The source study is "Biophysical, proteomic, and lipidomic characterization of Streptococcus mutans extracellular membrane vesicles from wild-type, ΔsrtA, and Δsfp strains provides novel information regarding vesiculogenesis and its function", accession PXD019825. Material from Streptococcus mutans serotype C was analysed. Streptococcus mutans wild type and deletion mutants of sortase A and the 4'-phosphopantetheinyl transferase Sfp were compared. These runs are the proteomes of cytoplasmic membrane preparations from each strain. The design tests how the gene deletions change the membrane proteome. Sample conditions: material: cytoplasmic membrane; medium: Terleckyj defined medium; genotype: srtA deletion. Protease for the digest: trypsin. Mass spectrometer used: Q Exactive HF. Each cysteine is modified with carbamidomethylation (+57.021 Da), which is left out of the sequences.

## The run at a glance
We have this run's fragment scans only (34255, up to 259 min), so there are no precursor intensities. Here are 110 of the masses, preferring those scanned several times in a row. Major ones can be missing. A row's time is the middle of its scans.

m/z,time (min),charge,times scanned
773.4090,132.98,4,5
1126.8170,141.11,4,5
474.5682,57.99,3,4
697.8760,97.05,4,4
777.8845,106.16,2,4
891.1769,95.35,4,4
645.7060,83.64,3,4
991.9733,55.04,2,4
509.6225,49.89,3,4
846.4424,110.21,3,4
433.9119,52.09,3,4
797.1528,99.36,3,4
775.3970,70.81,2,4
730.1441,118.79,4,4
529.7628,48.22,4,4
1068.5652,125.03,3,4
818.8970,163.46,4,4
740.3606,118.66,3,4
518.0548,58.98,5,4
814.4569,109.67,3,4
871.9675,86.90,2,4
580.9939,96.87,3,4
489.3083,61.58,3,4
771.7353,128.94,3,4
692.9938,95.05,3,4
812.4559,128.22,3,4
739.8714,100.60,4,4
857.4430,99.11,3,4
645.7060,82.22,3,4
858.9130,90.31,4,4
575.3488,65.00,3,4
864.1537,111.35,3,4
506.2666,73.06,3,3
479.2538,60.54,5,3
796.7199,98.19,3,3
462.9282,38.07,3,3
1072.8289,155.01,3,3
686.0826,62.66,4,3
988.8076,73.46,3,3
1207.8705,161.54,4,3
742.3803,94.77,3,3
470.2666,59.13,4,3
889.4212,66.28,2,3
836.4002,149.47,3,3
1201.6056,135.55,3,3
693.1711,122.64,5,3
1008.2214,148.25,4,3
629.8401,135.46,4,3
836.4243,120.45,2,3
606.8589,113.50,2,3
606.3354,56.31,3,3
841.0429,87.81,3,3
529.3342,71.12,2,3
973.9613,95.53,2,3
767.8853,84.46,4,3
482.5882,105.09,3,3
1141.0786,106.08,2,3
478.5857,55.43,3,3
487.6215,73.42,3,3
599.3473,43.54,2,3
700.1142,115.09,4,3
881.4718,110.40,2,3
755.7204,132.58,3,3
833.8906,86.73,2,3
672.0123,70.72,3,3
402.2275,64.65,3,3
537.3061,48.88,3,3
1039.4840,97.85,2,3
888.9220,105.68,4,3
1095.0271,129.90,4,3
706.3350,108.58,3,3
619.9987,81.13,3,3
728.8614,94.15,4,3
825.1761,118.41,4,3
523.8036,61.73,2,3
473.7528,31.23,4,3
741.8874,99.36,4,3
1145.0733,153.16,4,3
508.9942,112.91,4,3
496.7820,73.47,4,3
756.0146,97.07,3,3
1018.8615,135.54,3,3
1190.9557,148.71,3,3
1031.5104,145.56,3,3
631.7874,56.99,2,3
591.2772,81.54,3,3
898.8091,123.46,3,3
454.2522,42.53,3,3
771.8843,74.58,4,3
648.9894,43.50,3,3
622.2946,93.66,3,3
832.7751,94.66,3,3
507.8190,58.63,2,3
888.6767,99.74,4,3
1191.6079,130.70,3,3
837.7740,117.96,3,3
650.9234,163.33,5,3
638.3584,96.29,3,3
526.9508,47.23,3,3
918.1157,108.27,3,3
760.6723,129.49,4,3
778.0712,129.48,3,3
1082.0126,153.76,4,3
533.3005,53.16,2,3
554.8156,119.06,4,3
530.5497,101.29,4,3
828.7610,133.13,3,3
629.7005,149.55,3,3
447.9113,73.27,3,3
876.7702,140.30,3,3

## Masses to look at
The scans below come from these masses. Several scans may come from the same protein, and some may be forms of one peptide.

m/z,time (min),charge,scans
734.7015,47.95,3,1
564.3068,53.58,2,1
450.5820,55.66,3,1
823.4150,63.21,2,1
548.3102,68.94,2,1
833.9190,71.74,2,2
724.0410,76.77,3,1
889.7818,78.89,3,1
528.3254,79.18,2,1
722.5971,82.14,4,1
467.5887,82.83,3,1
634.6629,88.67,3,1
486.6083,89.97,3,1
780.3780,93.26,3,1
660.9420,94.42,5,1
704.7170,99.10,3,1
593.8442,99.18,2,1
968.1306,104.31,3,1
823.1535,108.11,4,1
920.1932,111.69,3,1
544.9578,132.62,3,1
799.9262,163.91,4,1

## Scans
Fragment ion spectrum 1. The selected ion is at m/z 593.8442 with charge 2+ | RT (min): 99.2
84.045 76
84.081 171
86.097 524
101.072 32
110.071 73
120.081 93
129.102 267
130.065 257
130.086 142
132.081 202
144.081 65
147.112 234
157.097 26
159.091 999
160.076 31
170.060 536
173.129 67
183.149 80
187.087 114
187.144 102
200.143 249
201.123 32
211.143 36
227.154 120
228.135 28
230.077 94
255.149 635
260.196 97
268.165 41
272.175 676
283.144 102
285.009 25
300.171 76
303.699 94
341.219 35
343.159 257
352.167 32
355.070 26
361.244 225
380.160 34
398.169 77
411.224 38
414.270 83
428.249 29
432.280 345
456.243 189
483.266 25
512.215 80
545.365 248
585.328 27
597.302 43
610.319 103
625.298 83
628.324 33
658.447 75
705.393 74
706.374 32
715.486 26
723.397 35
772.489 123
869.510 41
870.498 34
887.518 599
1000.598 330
Rank 1: WLDNLIATIK (prob. 99%)
Protein: DegV family protein (IGS65_005035, A0AAX1JZH6)
Labelled peaks: imm(K-NH3) (84.081); imm(L/I) (86.097); y1-H2O (129.102); y1-NH3 (130.086); y1 (147.112); imm(W) (159.091); int(NL) (228.135); int(DN) (230.077); y2 (260.196); a2 (272.175); b2 (300.171); int(NLI) (341.219); int(LDN) (343.159); y3 (361.244); y4-H2O (414.270); y4 (432.280); int(LDNL) (456.243); b4-NH3 (512.215); y5 (545.365); prec-NH3++ (585.328); b5-NH3 (625.298); y6 (658.447); y7 (772.489); y8-H2O (869.510); y8-NH3 (870.498); y8 (887.518); y9 (1000.598)

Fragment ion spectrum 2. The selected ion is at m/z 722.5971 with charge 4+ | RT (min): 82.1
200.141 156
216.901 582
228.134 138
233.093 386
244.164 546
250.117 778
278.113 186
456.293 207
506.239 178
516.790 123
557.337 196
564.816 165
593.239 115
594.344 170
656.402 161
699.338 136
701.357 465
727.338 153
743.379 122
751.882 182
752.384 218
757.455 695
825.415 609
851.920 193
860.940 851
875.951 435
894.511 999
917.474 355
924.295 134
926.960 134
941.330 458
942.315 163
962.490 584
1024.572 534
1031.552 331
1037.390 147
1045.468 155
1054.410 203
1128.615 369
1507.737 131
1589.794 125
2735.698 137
Rank 1: NYSDDTMNILAFTGDTPHHTVTPIAR (prob. 99%)
Protein: Galactose-1-phosphate uridylyltransferase (galT, P96994)
Labelled peaks: int(NI-CO) (200.141); int(NI) (228.134); int(TM) (233.093); a2 (250.117); b2 (278.113); y4 (456.293); y5 (557.337); y10++ (564.816); y6 (656.402); y13++ (701.357); y14-NH3++ (743.379); y14++ (751.882); y14++ 13C (752.384); y7 (757.455); y15++ (825.415); y16-H2O++ (851.920); y16++ (860.940); y8 (894.511); y17++ (917.474); b8-NH3 (924.295); b8 (941.330); b9-NH3 (1037.390); b9 (1054.410); y10 (1128.615)

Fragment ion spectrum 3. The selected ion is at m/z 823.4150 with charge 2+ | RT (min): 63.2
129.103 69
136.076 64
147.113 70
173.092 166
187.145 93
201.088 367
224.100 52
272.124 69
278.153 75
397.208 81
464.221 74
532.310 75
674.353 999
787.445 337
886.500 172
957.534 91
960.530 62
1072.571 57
Rank 1: AEASTNDAVIPLGEMK (prob. 90%)
Protein: YtxH domain-containing protein (IGS65_004275, A0AAX1K5R0)
Labelled peaks: y1-H2O (129.103); y1 (147.113); a2 (173.092); b2 (201.088); b3 (272.124); y2 (278.153); int(PLGE) (397.208); y4 (464.221); y6 (674.353); y7 (787.445); y8 (886.500); y9 (957.534); y10 (1072.571)

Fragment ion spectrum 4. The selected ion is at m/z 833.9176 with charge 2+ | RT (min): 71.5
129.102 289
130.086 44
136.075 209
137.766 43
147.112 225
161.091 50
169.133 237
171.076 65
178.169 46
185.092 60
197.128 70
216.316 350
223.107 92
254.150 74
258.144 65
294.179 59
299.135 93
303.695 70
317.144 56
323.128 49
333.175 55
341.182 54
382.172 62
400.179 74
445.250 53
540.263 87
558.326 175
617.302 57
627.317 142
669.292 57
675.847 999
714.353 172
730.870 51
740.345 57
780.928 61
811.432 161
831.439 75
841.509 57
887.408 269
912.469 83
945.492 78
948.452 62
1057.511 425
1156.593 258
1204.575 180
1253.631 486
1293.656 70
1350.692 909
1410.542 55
Rank 1: TSQPPVGLFAETYEK (prob. 99%)
Protein: DegV family protein (IGS65_005035, A0AAX1JZH6)
Labelled peaks: y1-H2O (129.102); y1-NH3 (130.086); imm(Y) (136.075); y1 (147.112); a2 (161.091); int(PV-CO) (169.133); b2-H2O (171.076); int(PV) (197.128); int(PVG) (254.150); y2-H2O (258.144); int(PPV) (294.179); b3-H2O (299.135); b3 (317.144); y4 (540.263); y11++ (627.317); y12++ (675.847); y13-H2O++ (730.870); y6 (740.345); y7 (887.408); y9 (1057.511); y10 (1156.593); y11 (1253.631); y12 (1350.692)

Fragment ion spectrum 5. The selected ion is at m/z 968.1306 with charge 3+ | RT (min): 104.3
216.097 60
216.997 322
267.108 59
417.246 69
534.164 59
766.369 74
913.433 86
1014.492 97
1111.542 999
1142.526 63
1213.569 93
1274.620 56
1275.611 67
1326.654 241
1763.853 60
Rank 1: EGEVELERAEAINTSYPTFFSDLER (prob. 90%)
Protein: 3-phosphoshikimate 1-carboxyvinyltransferase (aroA, Q8DUV8)
Labelled peaks: int(NT) (216.097); y3 (417.246); y6 (766.369); y7 (913.433); y8 (1014.492); y9 (1111.542); b10 (1142.526); b11 (1213.569); y10 (1274.620); b12 (1326.654)

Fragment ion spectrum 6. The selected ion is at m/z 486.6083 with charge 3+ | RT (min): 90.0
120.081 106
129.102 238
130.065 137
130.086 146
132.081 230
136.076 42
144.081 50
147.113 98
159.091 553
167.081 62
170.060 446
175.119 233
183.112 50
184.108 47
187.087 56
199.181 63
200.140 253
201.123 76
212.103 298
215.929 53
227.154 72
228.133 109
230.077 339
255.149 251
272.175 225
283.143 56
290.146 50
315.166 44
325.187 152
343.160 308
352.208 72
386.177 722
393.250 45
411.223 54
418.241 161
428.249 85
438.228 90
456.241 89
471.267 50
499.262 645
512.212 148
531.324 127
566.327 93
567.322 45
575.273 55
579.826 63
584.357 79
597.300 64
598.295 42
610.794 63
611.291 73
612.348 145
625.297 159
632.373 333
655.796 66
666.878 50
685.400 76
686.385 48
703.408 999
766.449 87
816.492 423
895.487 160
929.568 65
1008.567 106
Relative to scan 1, the neutral mass is about 271.13 Da heavier. Shifted by that mass: that scan's y1 to 418.241 (y3 here), y2 to 531.324 (y4 here), y3 to 632.373 (y5 here), y4 to 703.408 (y6 here), y5 to 816.492 (y7 here).
Rank 1: WLDNLIATIKDR (prob. 99%)
Protein: DegV family protein (IGS65_005035, A0AAX1JZH6)
Labelled peaks: imm(W) (159.091); y1 (175.119); a2 (272.175); y2 (290.146); int(LDN) (343.160); y6++ (352.208); y3 (418.241); int(LDNL) (456.241); b4-NH3 (512.212); y4 (531.324); y10++ (579.826); b5-NH3 (625.297); y5 (632.373); y6-H2O (685.400); y6-NH3 (686.385); y6 (703.408); y7 (816.492); y8 (929.568)
Probably mixed in: RNDLIPNLLETVKGYAK (4+, m/z 486.78): y1 (147.113); b3 (386.177); b4 (499.262); y5 (566.327); b5 (612.348); y7 (766.449); y8 (895.487); y9 (1008.567)

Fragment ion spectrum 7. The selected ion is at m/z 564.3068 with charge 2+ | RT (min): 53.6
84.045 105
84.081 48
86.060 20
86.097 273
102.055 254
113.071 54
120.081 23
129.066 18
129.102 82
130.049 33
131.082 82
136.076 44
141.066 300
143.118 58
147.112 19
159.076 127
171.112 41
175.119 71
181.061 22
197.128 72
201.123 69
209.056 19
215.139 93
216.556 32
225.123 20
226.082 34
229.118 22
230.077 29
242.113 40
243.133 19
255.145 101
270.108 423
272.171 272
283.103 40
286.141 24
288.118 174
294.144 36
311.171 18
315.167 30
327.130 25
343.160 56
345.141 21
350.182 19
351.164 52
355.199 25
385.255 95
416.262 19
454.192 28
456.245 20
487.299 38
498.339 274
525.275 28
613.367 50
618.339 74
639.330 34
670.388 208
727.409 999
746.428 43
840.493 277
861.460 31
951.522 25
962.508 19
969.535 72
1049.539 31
Rank 1: GTEIGGDIIPR (prob. 99%)
Protein: 3-phosphoshikimate 1-carboxyvinyltransferase (aroA, Q8DUV8)
Labelled peaks: imm(E-H2O) (84.045); imm(L/I) (86.097); imm(E) (102.055); a2 (131.082); b2-H2O (141.066); int(IG-CO) (143.118); b2 (159.076); int(IG) (171.112); y1 (175.119); int(DI-CO) (201.123); int(EI-CO) (215.139); int(EI-H2O) (225.123); int(DI) (229.118); int(GGD) (230.077); int(EI) (243.133); y2-NH3 (255.145); b3-H2O (270.108); y2 (272.171); int(GDI) (286.141); b3 (288.118); int(IGGD) (343.160); y7-H2O++ (355.199); y3 (385.255); y4 (498.339); y5 (613.367); y6 (670.388); y7 (727.409); y8 (840.493); y9-H2O (951.522); y9 (969.535)

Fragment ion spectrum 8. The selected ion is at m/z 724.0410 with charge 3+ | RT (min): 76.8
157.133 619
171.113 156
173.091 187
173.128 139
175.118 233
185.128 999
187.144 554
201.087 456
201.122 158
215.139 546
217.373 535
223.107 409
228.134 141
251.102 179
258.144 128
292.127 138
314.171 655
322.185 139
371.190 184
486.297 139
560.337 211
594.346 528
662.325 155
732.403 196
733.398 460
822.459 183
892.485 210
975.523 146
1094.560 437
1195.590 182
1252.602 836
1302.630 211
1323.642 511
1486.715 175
Rank 1: IAEIGISYAGTSDFANGLKDK (prob. 90%)
Protein: DegV family protein (IGS65_005035, A0AAX1JZH6)
Labelled peaks: a2 (157.133); int(IG) (171.113); int(AE-CO) (173.091); int(IS-CO) (173.128); b2 (185.128); int(AE) (201.087); int(IS) (201.122); int(SY-CO) (223.107); int(SY) (251.102); int(GIS) (258.144); int(YAG) (292.127); b3 (314.171); int(AEIG) (371.190); y4-NH3 (486.297); y5 (560.337); y13++ (662.325); y8 (892.485); b10 (975.523); y10 (1094.560); y11 (1195.590); y12 (1252.602); y13 (1323.642); y14 (1486.715)

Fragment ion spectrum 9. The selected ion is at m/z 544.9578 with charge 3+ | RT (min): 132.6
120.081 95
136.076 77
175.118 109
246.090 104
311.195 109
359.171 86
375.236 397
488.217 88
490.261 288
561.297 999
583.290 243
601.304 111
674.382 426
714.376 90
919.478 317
Rank 1: ELMNLISSAIADSLR (prob. 99%)
Protein: DNA mismatch repair protein MutL (mutL, A0AAX1K1X2)
Labelled peaks: y1 (175.118); int(MN) (246.090); int(LMN) (359.171); y3 (375.236); b4 (488.217); y4 (490.261); y5 (561.297); b5-H2O (583.290); b5 (601.304); y6 (674.382); y9 (919.478)

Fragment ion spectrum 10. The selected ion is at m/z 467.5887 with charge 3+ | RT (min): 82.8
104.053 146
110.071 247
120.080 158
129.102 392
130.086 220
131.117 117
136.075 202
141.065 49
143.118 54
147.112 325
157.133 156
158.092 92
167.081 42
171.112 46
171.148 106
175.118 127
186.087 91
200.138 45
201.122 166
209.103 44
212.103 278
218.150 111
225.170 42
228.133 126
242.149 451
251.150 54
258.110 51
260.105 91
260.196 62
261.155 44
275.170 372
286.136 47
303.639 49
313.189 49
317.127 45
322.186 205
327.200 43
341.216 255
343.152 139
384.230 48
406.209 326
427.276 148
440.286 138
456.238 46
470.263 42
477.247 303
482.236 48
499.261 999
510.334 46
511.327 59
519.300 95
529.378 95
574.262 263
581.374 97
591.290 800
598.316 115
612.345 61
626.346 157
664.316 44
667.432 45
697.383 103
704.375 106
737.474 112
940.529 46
Rank 1: IQVVADALNAMGAK (prob. 99%)
Protein: 3-phosphoshikimate 1-carboxyvinyltransferase (aroA, Q8DUV8)
Labelled peaks: imm(M) (104.053); y1-H2O (129.102); y1-NH3 (130.086); int(VA-CO) (143.118); y1 (147.112); int(NA-CO) (158.092); int(VA) (171.112); int(NA) (186.087); y2-H2O (200.138); y2-NH3 (201.122); y2 (218.150); int(QV) (228.133); b2 (242.149); int(ADA) (258.110); int(AMG) (260.105); y3 (275.170); int(VAD) (286.136); int(NAM) (317.127); int(QVV) (327.200); b3 (341.216); y4 (406.209); b4 (440.286); y5 (477.247); b5 (511.327); y6-NH3 (574.262); y6 (591.290); b6 (626.346); b7 (697.383); y7 (704.375)

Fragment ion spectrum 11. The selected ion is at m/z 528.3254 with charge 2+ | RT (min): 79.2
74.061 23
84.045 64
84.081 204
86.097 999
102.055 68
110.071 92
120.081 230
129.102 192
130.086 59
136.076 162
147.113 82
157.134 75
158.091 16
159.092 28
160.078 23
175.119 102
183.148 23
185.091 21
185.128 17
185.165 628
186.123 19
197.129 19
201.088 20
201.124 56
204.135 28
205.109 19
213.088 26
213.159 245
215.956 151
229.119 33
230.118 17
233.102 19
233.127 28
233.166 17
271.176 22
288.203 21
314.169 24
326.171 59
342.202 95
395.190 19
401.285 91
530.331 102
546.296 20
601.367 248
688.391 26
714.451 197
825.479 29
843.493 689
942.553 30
Rank 1: LVELAEIIR (prob. 99%)
Protein: Galactose-1-phosphate uridylyltransferase (galT, P96994)
Labelled peaks: imm(E-H2O) (84.045); imm(L/I) (86.097); imm(E) (102.055); int(LA-CO) (157.134); y1-NH3 (158.091); y1 (175.119); int(LA) (185.128); a2 (185.165); int(AE) (201.088); int(VE-CO) (201.124); b2 (213.159); int(VE) (229.119); y2-NH3 (271.176); y2 (288.203); int(ELA) (314.169); b3 (342.202); y3 (401.285); y4 (530.331); y5 (601.367); y6 (714.451); y7-H2O (825.479); y7 (843.493); y8 (942.553)

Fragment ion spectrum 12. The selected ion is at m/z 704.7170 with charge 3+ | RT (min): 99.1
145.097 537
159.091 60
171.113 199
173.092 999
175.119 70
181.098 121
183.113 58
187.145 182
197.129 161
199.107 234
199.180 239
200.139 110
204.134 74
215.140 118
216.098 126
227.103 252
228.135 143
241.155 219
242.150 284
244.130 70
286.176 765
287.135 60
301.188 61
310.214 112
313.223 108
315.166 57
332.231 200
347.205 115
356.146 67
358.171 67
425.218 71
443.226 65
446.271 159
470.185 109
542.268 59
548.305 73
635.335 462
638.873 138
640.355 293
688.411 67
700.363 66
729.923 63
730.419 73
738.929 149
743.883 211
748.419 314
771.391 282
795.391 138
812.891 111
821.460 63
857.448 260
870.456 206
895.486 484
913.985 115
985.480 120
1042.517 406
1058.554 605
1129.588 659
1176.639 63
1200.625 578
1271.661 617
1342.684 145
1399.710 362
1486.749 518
Rank 1: TAIIGAVSGAAAAYFLSTDKGK (prob. 99%)
Protein: YtxH domain-containing protein (IGS65_004275, A0AAX1K5R0)
Labelled peaks: a2 (145.097); int(IG) (171.113); b2 (173.092); y2 (204.134); int(SGA) (216.098); int(GAV) (228.135); int(IGA) (242.150); int(DK) (244.130); b3 (286.176); int(SGAA) (287.135); int(GAVS) (315.166); y3 (332.231); y5 (548.305); y6 (635.335); y14++ (700.363); y15++ (743.883); y7 (748.419); y18++ (857.448); y8 (895.486); y19++ (913.985); y9 (1058.554); y10 (1129.588); y11 (1200.625); y12 (1271.661); y14 (1399.710); y15 (1486.749)

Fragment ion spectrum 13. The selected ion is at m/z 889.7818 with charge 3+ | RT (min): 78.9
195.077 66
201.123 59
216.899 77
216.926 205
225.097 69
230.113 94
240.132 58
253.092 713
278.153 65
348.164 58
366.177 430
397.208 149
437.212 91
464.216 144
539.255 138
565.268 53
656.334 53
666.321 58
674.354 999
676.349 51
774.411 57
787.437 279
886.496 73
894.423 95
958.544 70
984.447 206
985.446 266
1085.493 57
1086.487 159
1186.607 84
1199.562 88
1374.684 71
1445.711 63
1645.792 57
Against scan 3, the neutral mass is about 1021.51 Da heavier. Shared peaks include that scan's y2, y4, y6, y7 and y8.
Rank 1: DHLAQTVEKAEASTNDAVIPLGEMK (prob. 99%)
Protein: YtxH domain-containing protein (IGS65_004275, A0AAX1K5R0)
Labelled peaks: int(TV) (201.123); a2 (225.097); int(QT) (230.113); b2 (253.092); y2 (278.153); b3-H2O (348.164); b3 (366.177); int(PLGE) (397.208); b4 (437.212); y4 (464.216); b5 (565.268); y6-H2O (656.334); b6 (666.321); y6 (674.354); y7 (787.437); y8 (886.496); b8 (894.423); y11 (1186.607); y13 (1374.684); y14 (1445.711); y16 (1645.792)

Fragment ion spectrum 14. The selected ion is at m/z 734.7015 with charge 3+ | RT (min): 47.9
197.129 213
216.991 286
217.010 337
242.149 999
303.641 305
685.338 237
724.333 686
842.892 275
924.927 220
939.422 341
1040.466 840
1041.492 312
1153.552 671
Rank 1: GALLYSNNSKLTSQANSNYR isolated at M+1 (prob. 90%)
Labelled peaks: b3 (242.149); y6 (724.333); y8 (939.422); y9 (1040.466); y10 (1153.552)

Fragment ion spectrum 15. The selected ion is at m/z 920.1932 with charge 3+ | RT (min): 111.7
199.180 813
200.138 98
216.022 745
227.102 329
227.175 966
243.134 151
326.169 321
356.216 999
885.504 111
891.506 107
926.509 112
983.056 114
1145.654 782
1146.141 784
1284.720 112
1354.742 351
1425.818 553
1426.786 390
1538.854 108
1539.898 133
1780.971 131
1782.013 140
Rank 1: IIELPEVLANQIAAGEVIERPASVVK (prob. 90%)
Protein: DNA mismatch repair protein MutL (mutL, A0AAX1K1X2)
Labelled peaks: a2 (199.180); int(PE) (227.102); b2 (227.175); int(IE) (243.134); int(PEV) (326.169); b3 (356.216); y8 (885.504); y18++ (926.509); y19++ (983.056); y22++ (1145.654); y13 (1354.742); y14 (1425.818); y17 (1780.971)

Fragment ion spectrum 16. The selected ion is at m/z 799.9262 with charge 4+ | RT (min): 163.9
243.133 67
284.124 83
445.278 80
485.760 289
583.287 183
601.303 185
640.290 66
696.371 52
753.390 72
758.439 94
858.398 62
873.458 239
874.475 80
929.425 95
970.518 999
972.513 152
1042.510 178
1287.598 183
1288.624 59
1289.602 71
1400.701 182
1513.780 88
Rank 1: ELMNLISSAIADSLREQELIPDALENLAK (prob. 60%)
Protein: DNA mismatch repair protein MutL (mutL, A0AAX1K1X2), if the peptide is right
Labelled peaks: b2 (243.133); int(PDA) (284.124); y4 (445.278); y9++ (485.760); b5-H2O (583.287); b5 (601.303); int(PDALEN) (640.290); b6-H2O (696.371); y7 (758.439); y8 (873.458); y9 (970.518)

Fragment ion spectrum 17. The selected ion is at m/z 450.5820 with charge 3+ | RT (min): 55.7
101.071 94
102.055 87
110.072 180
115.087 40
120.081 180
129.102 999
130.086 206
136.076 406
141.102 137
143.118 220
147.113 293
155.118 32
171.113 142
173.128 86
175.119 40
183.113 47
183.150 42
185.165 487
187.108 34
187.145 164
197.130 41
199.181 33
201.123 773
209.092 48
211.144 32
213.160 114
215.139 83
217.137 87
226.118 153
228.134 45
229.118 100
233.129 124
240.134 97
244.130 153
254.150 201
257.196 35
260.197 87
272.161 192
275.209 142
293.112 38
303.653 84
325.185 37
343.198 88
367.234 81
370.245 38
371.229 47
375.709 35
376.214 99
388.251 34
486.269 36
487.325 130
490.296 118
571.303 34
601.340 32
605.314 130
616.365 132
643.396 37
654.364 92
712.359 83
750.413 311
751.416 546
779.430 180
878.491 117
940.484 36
Rank 1: DLDKVYEVQLK (prob. 99%)
Protein: HlyD family secretion protein (IGS65_004025, A0AAX1K563)
Labelled peaks: imm(Q) (101.071); imm(E) (102.055); y1-H2O (129.102); y1-NH3 (130.086); imm(Y) (136.076); y1 (147.113); a2 (201.123); b2 (229.118); y2 (260.197); int(DKV) (343.198); y3-H2O (370.245); y3-NH3 (371.229); y3 (388.251); y4 (487.325); b5 (571.303); y5 (616.365); y6 (779.430); y7 (878.491)

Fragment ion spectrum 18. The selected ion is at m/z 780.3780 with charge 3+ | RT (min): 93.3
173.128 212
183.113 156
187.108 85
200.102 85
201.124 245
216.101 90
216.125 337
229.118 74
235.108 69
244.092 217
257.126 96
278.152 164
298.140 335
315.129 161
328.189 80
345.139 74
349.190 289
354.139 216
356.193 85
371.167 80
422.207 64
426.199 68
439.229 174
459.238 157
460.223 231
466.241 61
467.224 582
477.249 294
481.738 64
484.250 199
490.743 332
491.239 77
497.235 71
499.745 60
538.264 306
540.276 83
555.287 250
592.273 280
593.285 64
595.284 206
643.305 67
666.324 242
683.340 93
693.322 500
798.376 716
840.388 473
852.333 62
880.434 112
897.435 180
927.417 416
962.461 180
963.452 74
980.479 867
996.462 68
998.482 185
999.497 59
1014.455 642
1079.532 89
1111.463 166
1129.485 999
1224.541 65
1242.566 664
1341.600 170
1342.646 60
Rank 1: QGANIAGADVTVLDSSFTDQAMK (prob. 99%)
Protein: DegV family protein (IGS65_005035, A0AAX1JZH6)
Labelled peaks: int(VT-CO) (173.128); int(VT-H2O) (183.113); int(QA) (200.102); int(VT) (201.124); int(LD) (229.118); int(SF) (235.108); int(DQ) (244.092); b3 (257.126); y2 (278.152); int(DQA) (315.129); int(TDQ) (345.139); y3 (349.190); b4-NH3 (354.139); int(GANI) (356.193); b4 (371.167); y4-H2O (459.238); y4-NH3 (460.223); b5-H2O (466.241); b5-NH3 (467.224); y4 (477.249); b5 (484.250); b6-NH3 (538.264); b6 (555.287); y5 (592.273); b7-NH3 (595.284); b8-NH3 (666.324); b8 (683.340); y6 (693.322); b9 (798.376); y7 (840.388); b10 (897.435); y8 (927.417); b11-H2O (980.479); y9-H2O (996.462); b11 (998.482); y9 (1014.455); b12-H2O (1079.532); y10-H2O (1111.463); y10 (1129.485); y11-H2O (1224.541); y11 (1242.566)

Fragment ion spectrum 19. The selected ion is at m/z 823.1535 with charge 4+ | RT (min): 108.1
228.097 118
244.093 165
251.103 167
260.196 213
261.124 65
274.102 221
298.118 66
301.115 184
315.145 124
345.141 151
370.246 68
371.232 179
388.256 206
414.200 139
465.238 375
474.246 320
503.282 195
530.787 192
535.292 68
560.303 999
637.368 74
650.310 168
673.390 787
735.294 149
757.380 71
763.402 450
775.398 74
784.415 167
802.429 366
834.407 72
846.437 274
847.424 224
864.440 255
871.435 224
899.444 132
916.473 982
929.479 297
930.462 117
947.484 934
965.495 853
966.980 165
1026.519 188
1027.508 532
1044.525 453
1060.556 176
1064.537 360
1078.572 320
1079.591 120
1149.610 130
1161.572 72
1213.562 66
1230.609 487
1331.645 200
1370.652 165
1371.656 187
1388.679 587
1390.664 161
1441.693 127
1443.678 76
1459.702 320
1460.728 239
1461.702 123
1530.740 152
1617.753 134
Rank 1: ATSKFDLTTIATGDYSSAAGTWQNELGDQLK (prob. 99%)
Protein: DUF6287 domain-containing protein (A0A0H5ATQ9)
Labelled peaks: int(NE) (244.093); int(YS) (251.103); y2 (260.196); int(TGD) (274.102); int(GDQ) (301.115); int(WQ) (315.145); int(ATGD) (345.141); y3-H2O (370.246); y3-NH3 (371.232); y3 (388.256); int(NELG) (414.200); b9-H2O++ (474.246); y4 (503.282); b10-H2O++ (530.787); b5 (535.292); y5 (560.303); b6 (650.310); y6 (673.390); y14-NH3++ (757.380); b7 (763.402); y7-H2O (784.415); y7 (802.429); b8-H2O (846.437); b8-NH3 (847.424); b8 (864.440); b17-H2O++ (871.435); y8-NH3 (899.444); y8 (916.473); b9-H2O (947.484); b9 (965.495); y9-H2O (1026.519); y9-NH3 (1027.508); y9 (1044.525); b10-H2O (1060.556); b10 (1078.572); b11 (1149.610); y23++ (1213.562); y10 (1230.609); y11 (1331.645); y12-H2O (1370.652); y12-NH3 (1371.656); y12 (1388.679); y13-H2O (1441.693); y13 (1459.702); y14 (1530.740)

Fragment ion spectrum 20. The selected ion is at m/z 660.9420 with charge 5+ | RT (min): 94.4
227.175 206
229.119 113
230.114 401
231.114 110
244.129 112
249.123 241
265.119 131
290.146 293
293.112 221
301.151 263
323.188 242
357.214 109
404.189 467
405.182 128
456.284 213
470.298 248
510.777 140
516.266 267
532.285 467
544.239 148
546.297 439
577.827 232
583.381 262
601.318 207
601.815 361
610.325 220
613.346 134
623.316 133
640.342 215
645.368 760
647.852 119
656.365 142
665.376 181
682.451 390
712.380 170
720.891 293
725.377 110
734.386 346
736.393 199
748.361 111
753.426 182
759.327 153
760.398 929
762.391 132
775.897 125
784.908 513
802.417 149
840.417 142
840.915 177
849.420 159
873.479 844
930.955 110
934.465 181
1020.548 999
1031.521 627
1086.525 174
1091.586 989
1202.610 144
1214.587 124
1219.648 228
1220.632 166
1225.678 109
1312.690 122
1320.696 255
Rank 1: not identified

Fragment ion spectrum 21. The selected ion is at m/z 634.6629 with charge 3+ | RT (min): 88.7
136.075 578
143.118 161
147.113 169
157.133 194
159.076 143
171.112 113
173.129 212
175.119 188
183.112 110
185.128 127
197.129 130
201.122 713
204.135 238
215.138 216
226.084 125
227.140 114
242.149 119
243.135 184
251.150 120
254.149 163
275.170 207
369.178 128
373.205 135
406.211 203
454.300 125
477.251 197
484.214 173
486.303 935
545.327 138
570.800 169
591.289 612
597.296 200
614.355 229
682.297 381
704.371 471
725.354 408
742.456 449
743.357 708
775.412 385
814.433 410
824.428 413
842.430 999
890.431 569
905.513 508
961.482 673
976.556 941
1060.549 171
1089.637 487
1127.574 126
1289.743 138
Relative to scan 10, the neutral mass is about 501.22 Da heavier. The peaks in common include scan 10's y1, y3, y4, y5, y6 and y7. Shifted by that mass: scan 10's b2 to 743.357 (b6 here), b3 to 842.430 (b7 here), b6 to 1127.574 (b10 here).
Rank 1: ETDRIQVVADALNAMGAK (prob. 99%)
Protein: 3-phosphoshikimate 1-carboxyvinyltransferase (aroA, Q8DUV8)
Labelled peaks: int(VA-CO) (143.118); y1 (147.113); int(AL-CO) (157.133); int(VA) (171.112); int(AL) (185.128); y2-NH3 (201.122); int(IQ) (242.149); y3 (275.170); y4 (406.211); y5 (477.251); b4-H2O (484.214); y6 (591.289); b5-H2O (597.296); y7 (704.371); b6-H2O (725.354); b6 (743.357); y8 (775.412); b7-H2O (824.428); b7 (842.430); y9 (890.431); y10 (961.482); y11 (1060.549); b10 (1127.574)

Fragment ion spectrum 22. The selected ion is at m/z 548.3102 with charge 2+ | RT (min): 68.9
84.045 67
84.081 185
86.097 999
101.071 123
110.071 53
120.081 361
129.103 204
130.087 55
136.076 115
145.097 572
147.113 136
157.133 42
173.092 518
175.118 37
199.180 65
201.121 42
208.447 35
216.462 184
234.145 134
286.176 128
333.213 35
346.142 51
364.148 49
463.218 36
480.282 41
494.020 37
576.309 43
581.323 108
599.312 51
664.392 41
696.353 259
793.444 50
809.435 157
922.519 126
Rank 1: TALLDTFVSK isolated at M+1 (prob. 99%)
Protein: Galactose-1-phosphate uridylyltransferase (galT, P96994)
Labelled peaks: imm(K-NH3) (84.081); imm(L/I) (86.097); imm(F) (120.081); y1-H2O (129.103); y1-NH3 (130.087); a2 (145.097); y1 (147.113); b2 (173.092); y2 (234.145); b3 (286.176); y3 (333.213); int(DTF-H2O) (346.142); int(DTF) (364.148); int(DTFV) (463.218); y4 (480.282); y5 (581.323); y6 (696.353); y7 (809.435); y8 (922.519)

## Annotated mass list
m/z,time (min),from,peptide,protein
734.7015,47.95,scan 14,GALLYSNNSKLTSQANSNYR isolated at M+1,-
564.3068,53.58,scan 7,GTEIGGDIIPR,aroA
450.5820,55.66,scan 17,DLDKVYEVQLK,HlyD family secretion protein (A0AAX1K563)
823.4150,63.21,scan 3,AEASTNDAVIPLGEMK,YtxH domain-containing protein (A0AAX1K5R0)
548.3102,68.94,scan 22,TALLDTFVSK isolated at M+1,galT
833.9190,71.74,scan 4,TSQPPVGLFAETYEK,DegV family protein (A0AAX1JZH6)
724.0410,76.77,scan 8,IAEIGISYAGTSDFANGLKDK,DegV family protein (A0AAX1JZH6)
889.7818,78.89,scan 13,DHLAQTVEKAEASTNDAVIPLGEMK,YtxH domain-containing protein (A0AAX1K5R0)
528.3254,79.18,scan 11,LVELAEIIR,galT
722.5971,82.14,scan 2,NYSDDTMNILAFTGDTPHHTVTPIAR,galT
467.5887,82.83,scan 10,IQVVADALNAMGAK,aroA
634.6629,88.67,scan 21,ETDRIQVVADALNAMGAK,aroA
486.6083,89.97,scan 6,WLDNLIATIKDR,DegV family protein (A0AAX1JZH6)
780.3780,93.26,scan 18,QGANIAGADVTVLDSSFTDQAMK,DegV family protein (A0AAX1JZH6)
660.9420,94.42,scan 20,unknown,-
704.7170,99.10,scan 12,TAIIGAVSGAAAAYFLSTDKGK,YtxH domain-containing protein (A0AAX1K5R0)
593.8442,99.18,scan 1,WLDNLIATIK,DegV family protein (A0AAX1JZH6)
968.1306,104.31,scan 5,EGEVELERAEAINTSYPTFFSDLER,aroA
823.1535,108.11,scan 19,ATSKFDLTTIATGDYSSAAGTWQNELGDQLK,DUF6287 domain-containing protein (A0A0H5ATQ9)
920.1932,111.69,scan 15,IIELPEVLANQIAAGEVIERPASVVK,mutL
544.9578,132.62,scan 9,ELMNLISSAIADSLR,mutL
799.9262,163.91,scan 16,ELMNLISSAIADSLREQELIPDALENLAK (uncertain),"mutL, if the peptide is right"

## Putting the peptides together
- Scans 1, 4, 6, 8 and 18: 5 peptides of DegV family protein (IGS65_005035, A0AAX1JZH6). These scans cover residues 62-76, 103-125, 212-223 and 225-245 of its 279 residues.
- Scans 2, 11 and 22: 3 peptides of Galactose-1-phosphate uridylyltransferase (galT, P96994). These scans cover residues 2-11, 315-323 and 328-353 of its 491 residues.
- Scans 3, 12 and 13: 3 peptides of YtxH domain-containing protein (IGS65_004275, A0AAX1K5R0). These scans cover residues 7-28 and 108-132 of its 151 residues.
- Scans 5, 7, 10 and 21: 4 peptides of 3-phosphoshikimate 1-carboxyvinyltransferase (aroA, Q8DUV8). These scans cover residues 299-309, 340-357 and 399-423 of its 427 residues.
- Scans 9 and 15: 2 peptides of DNA mismatch repair protein MutL (mutL, A0AAX1K1X2). These scans cover residues 4-29 and 313-327 of its 651 residues. Scan 16 may belong here too.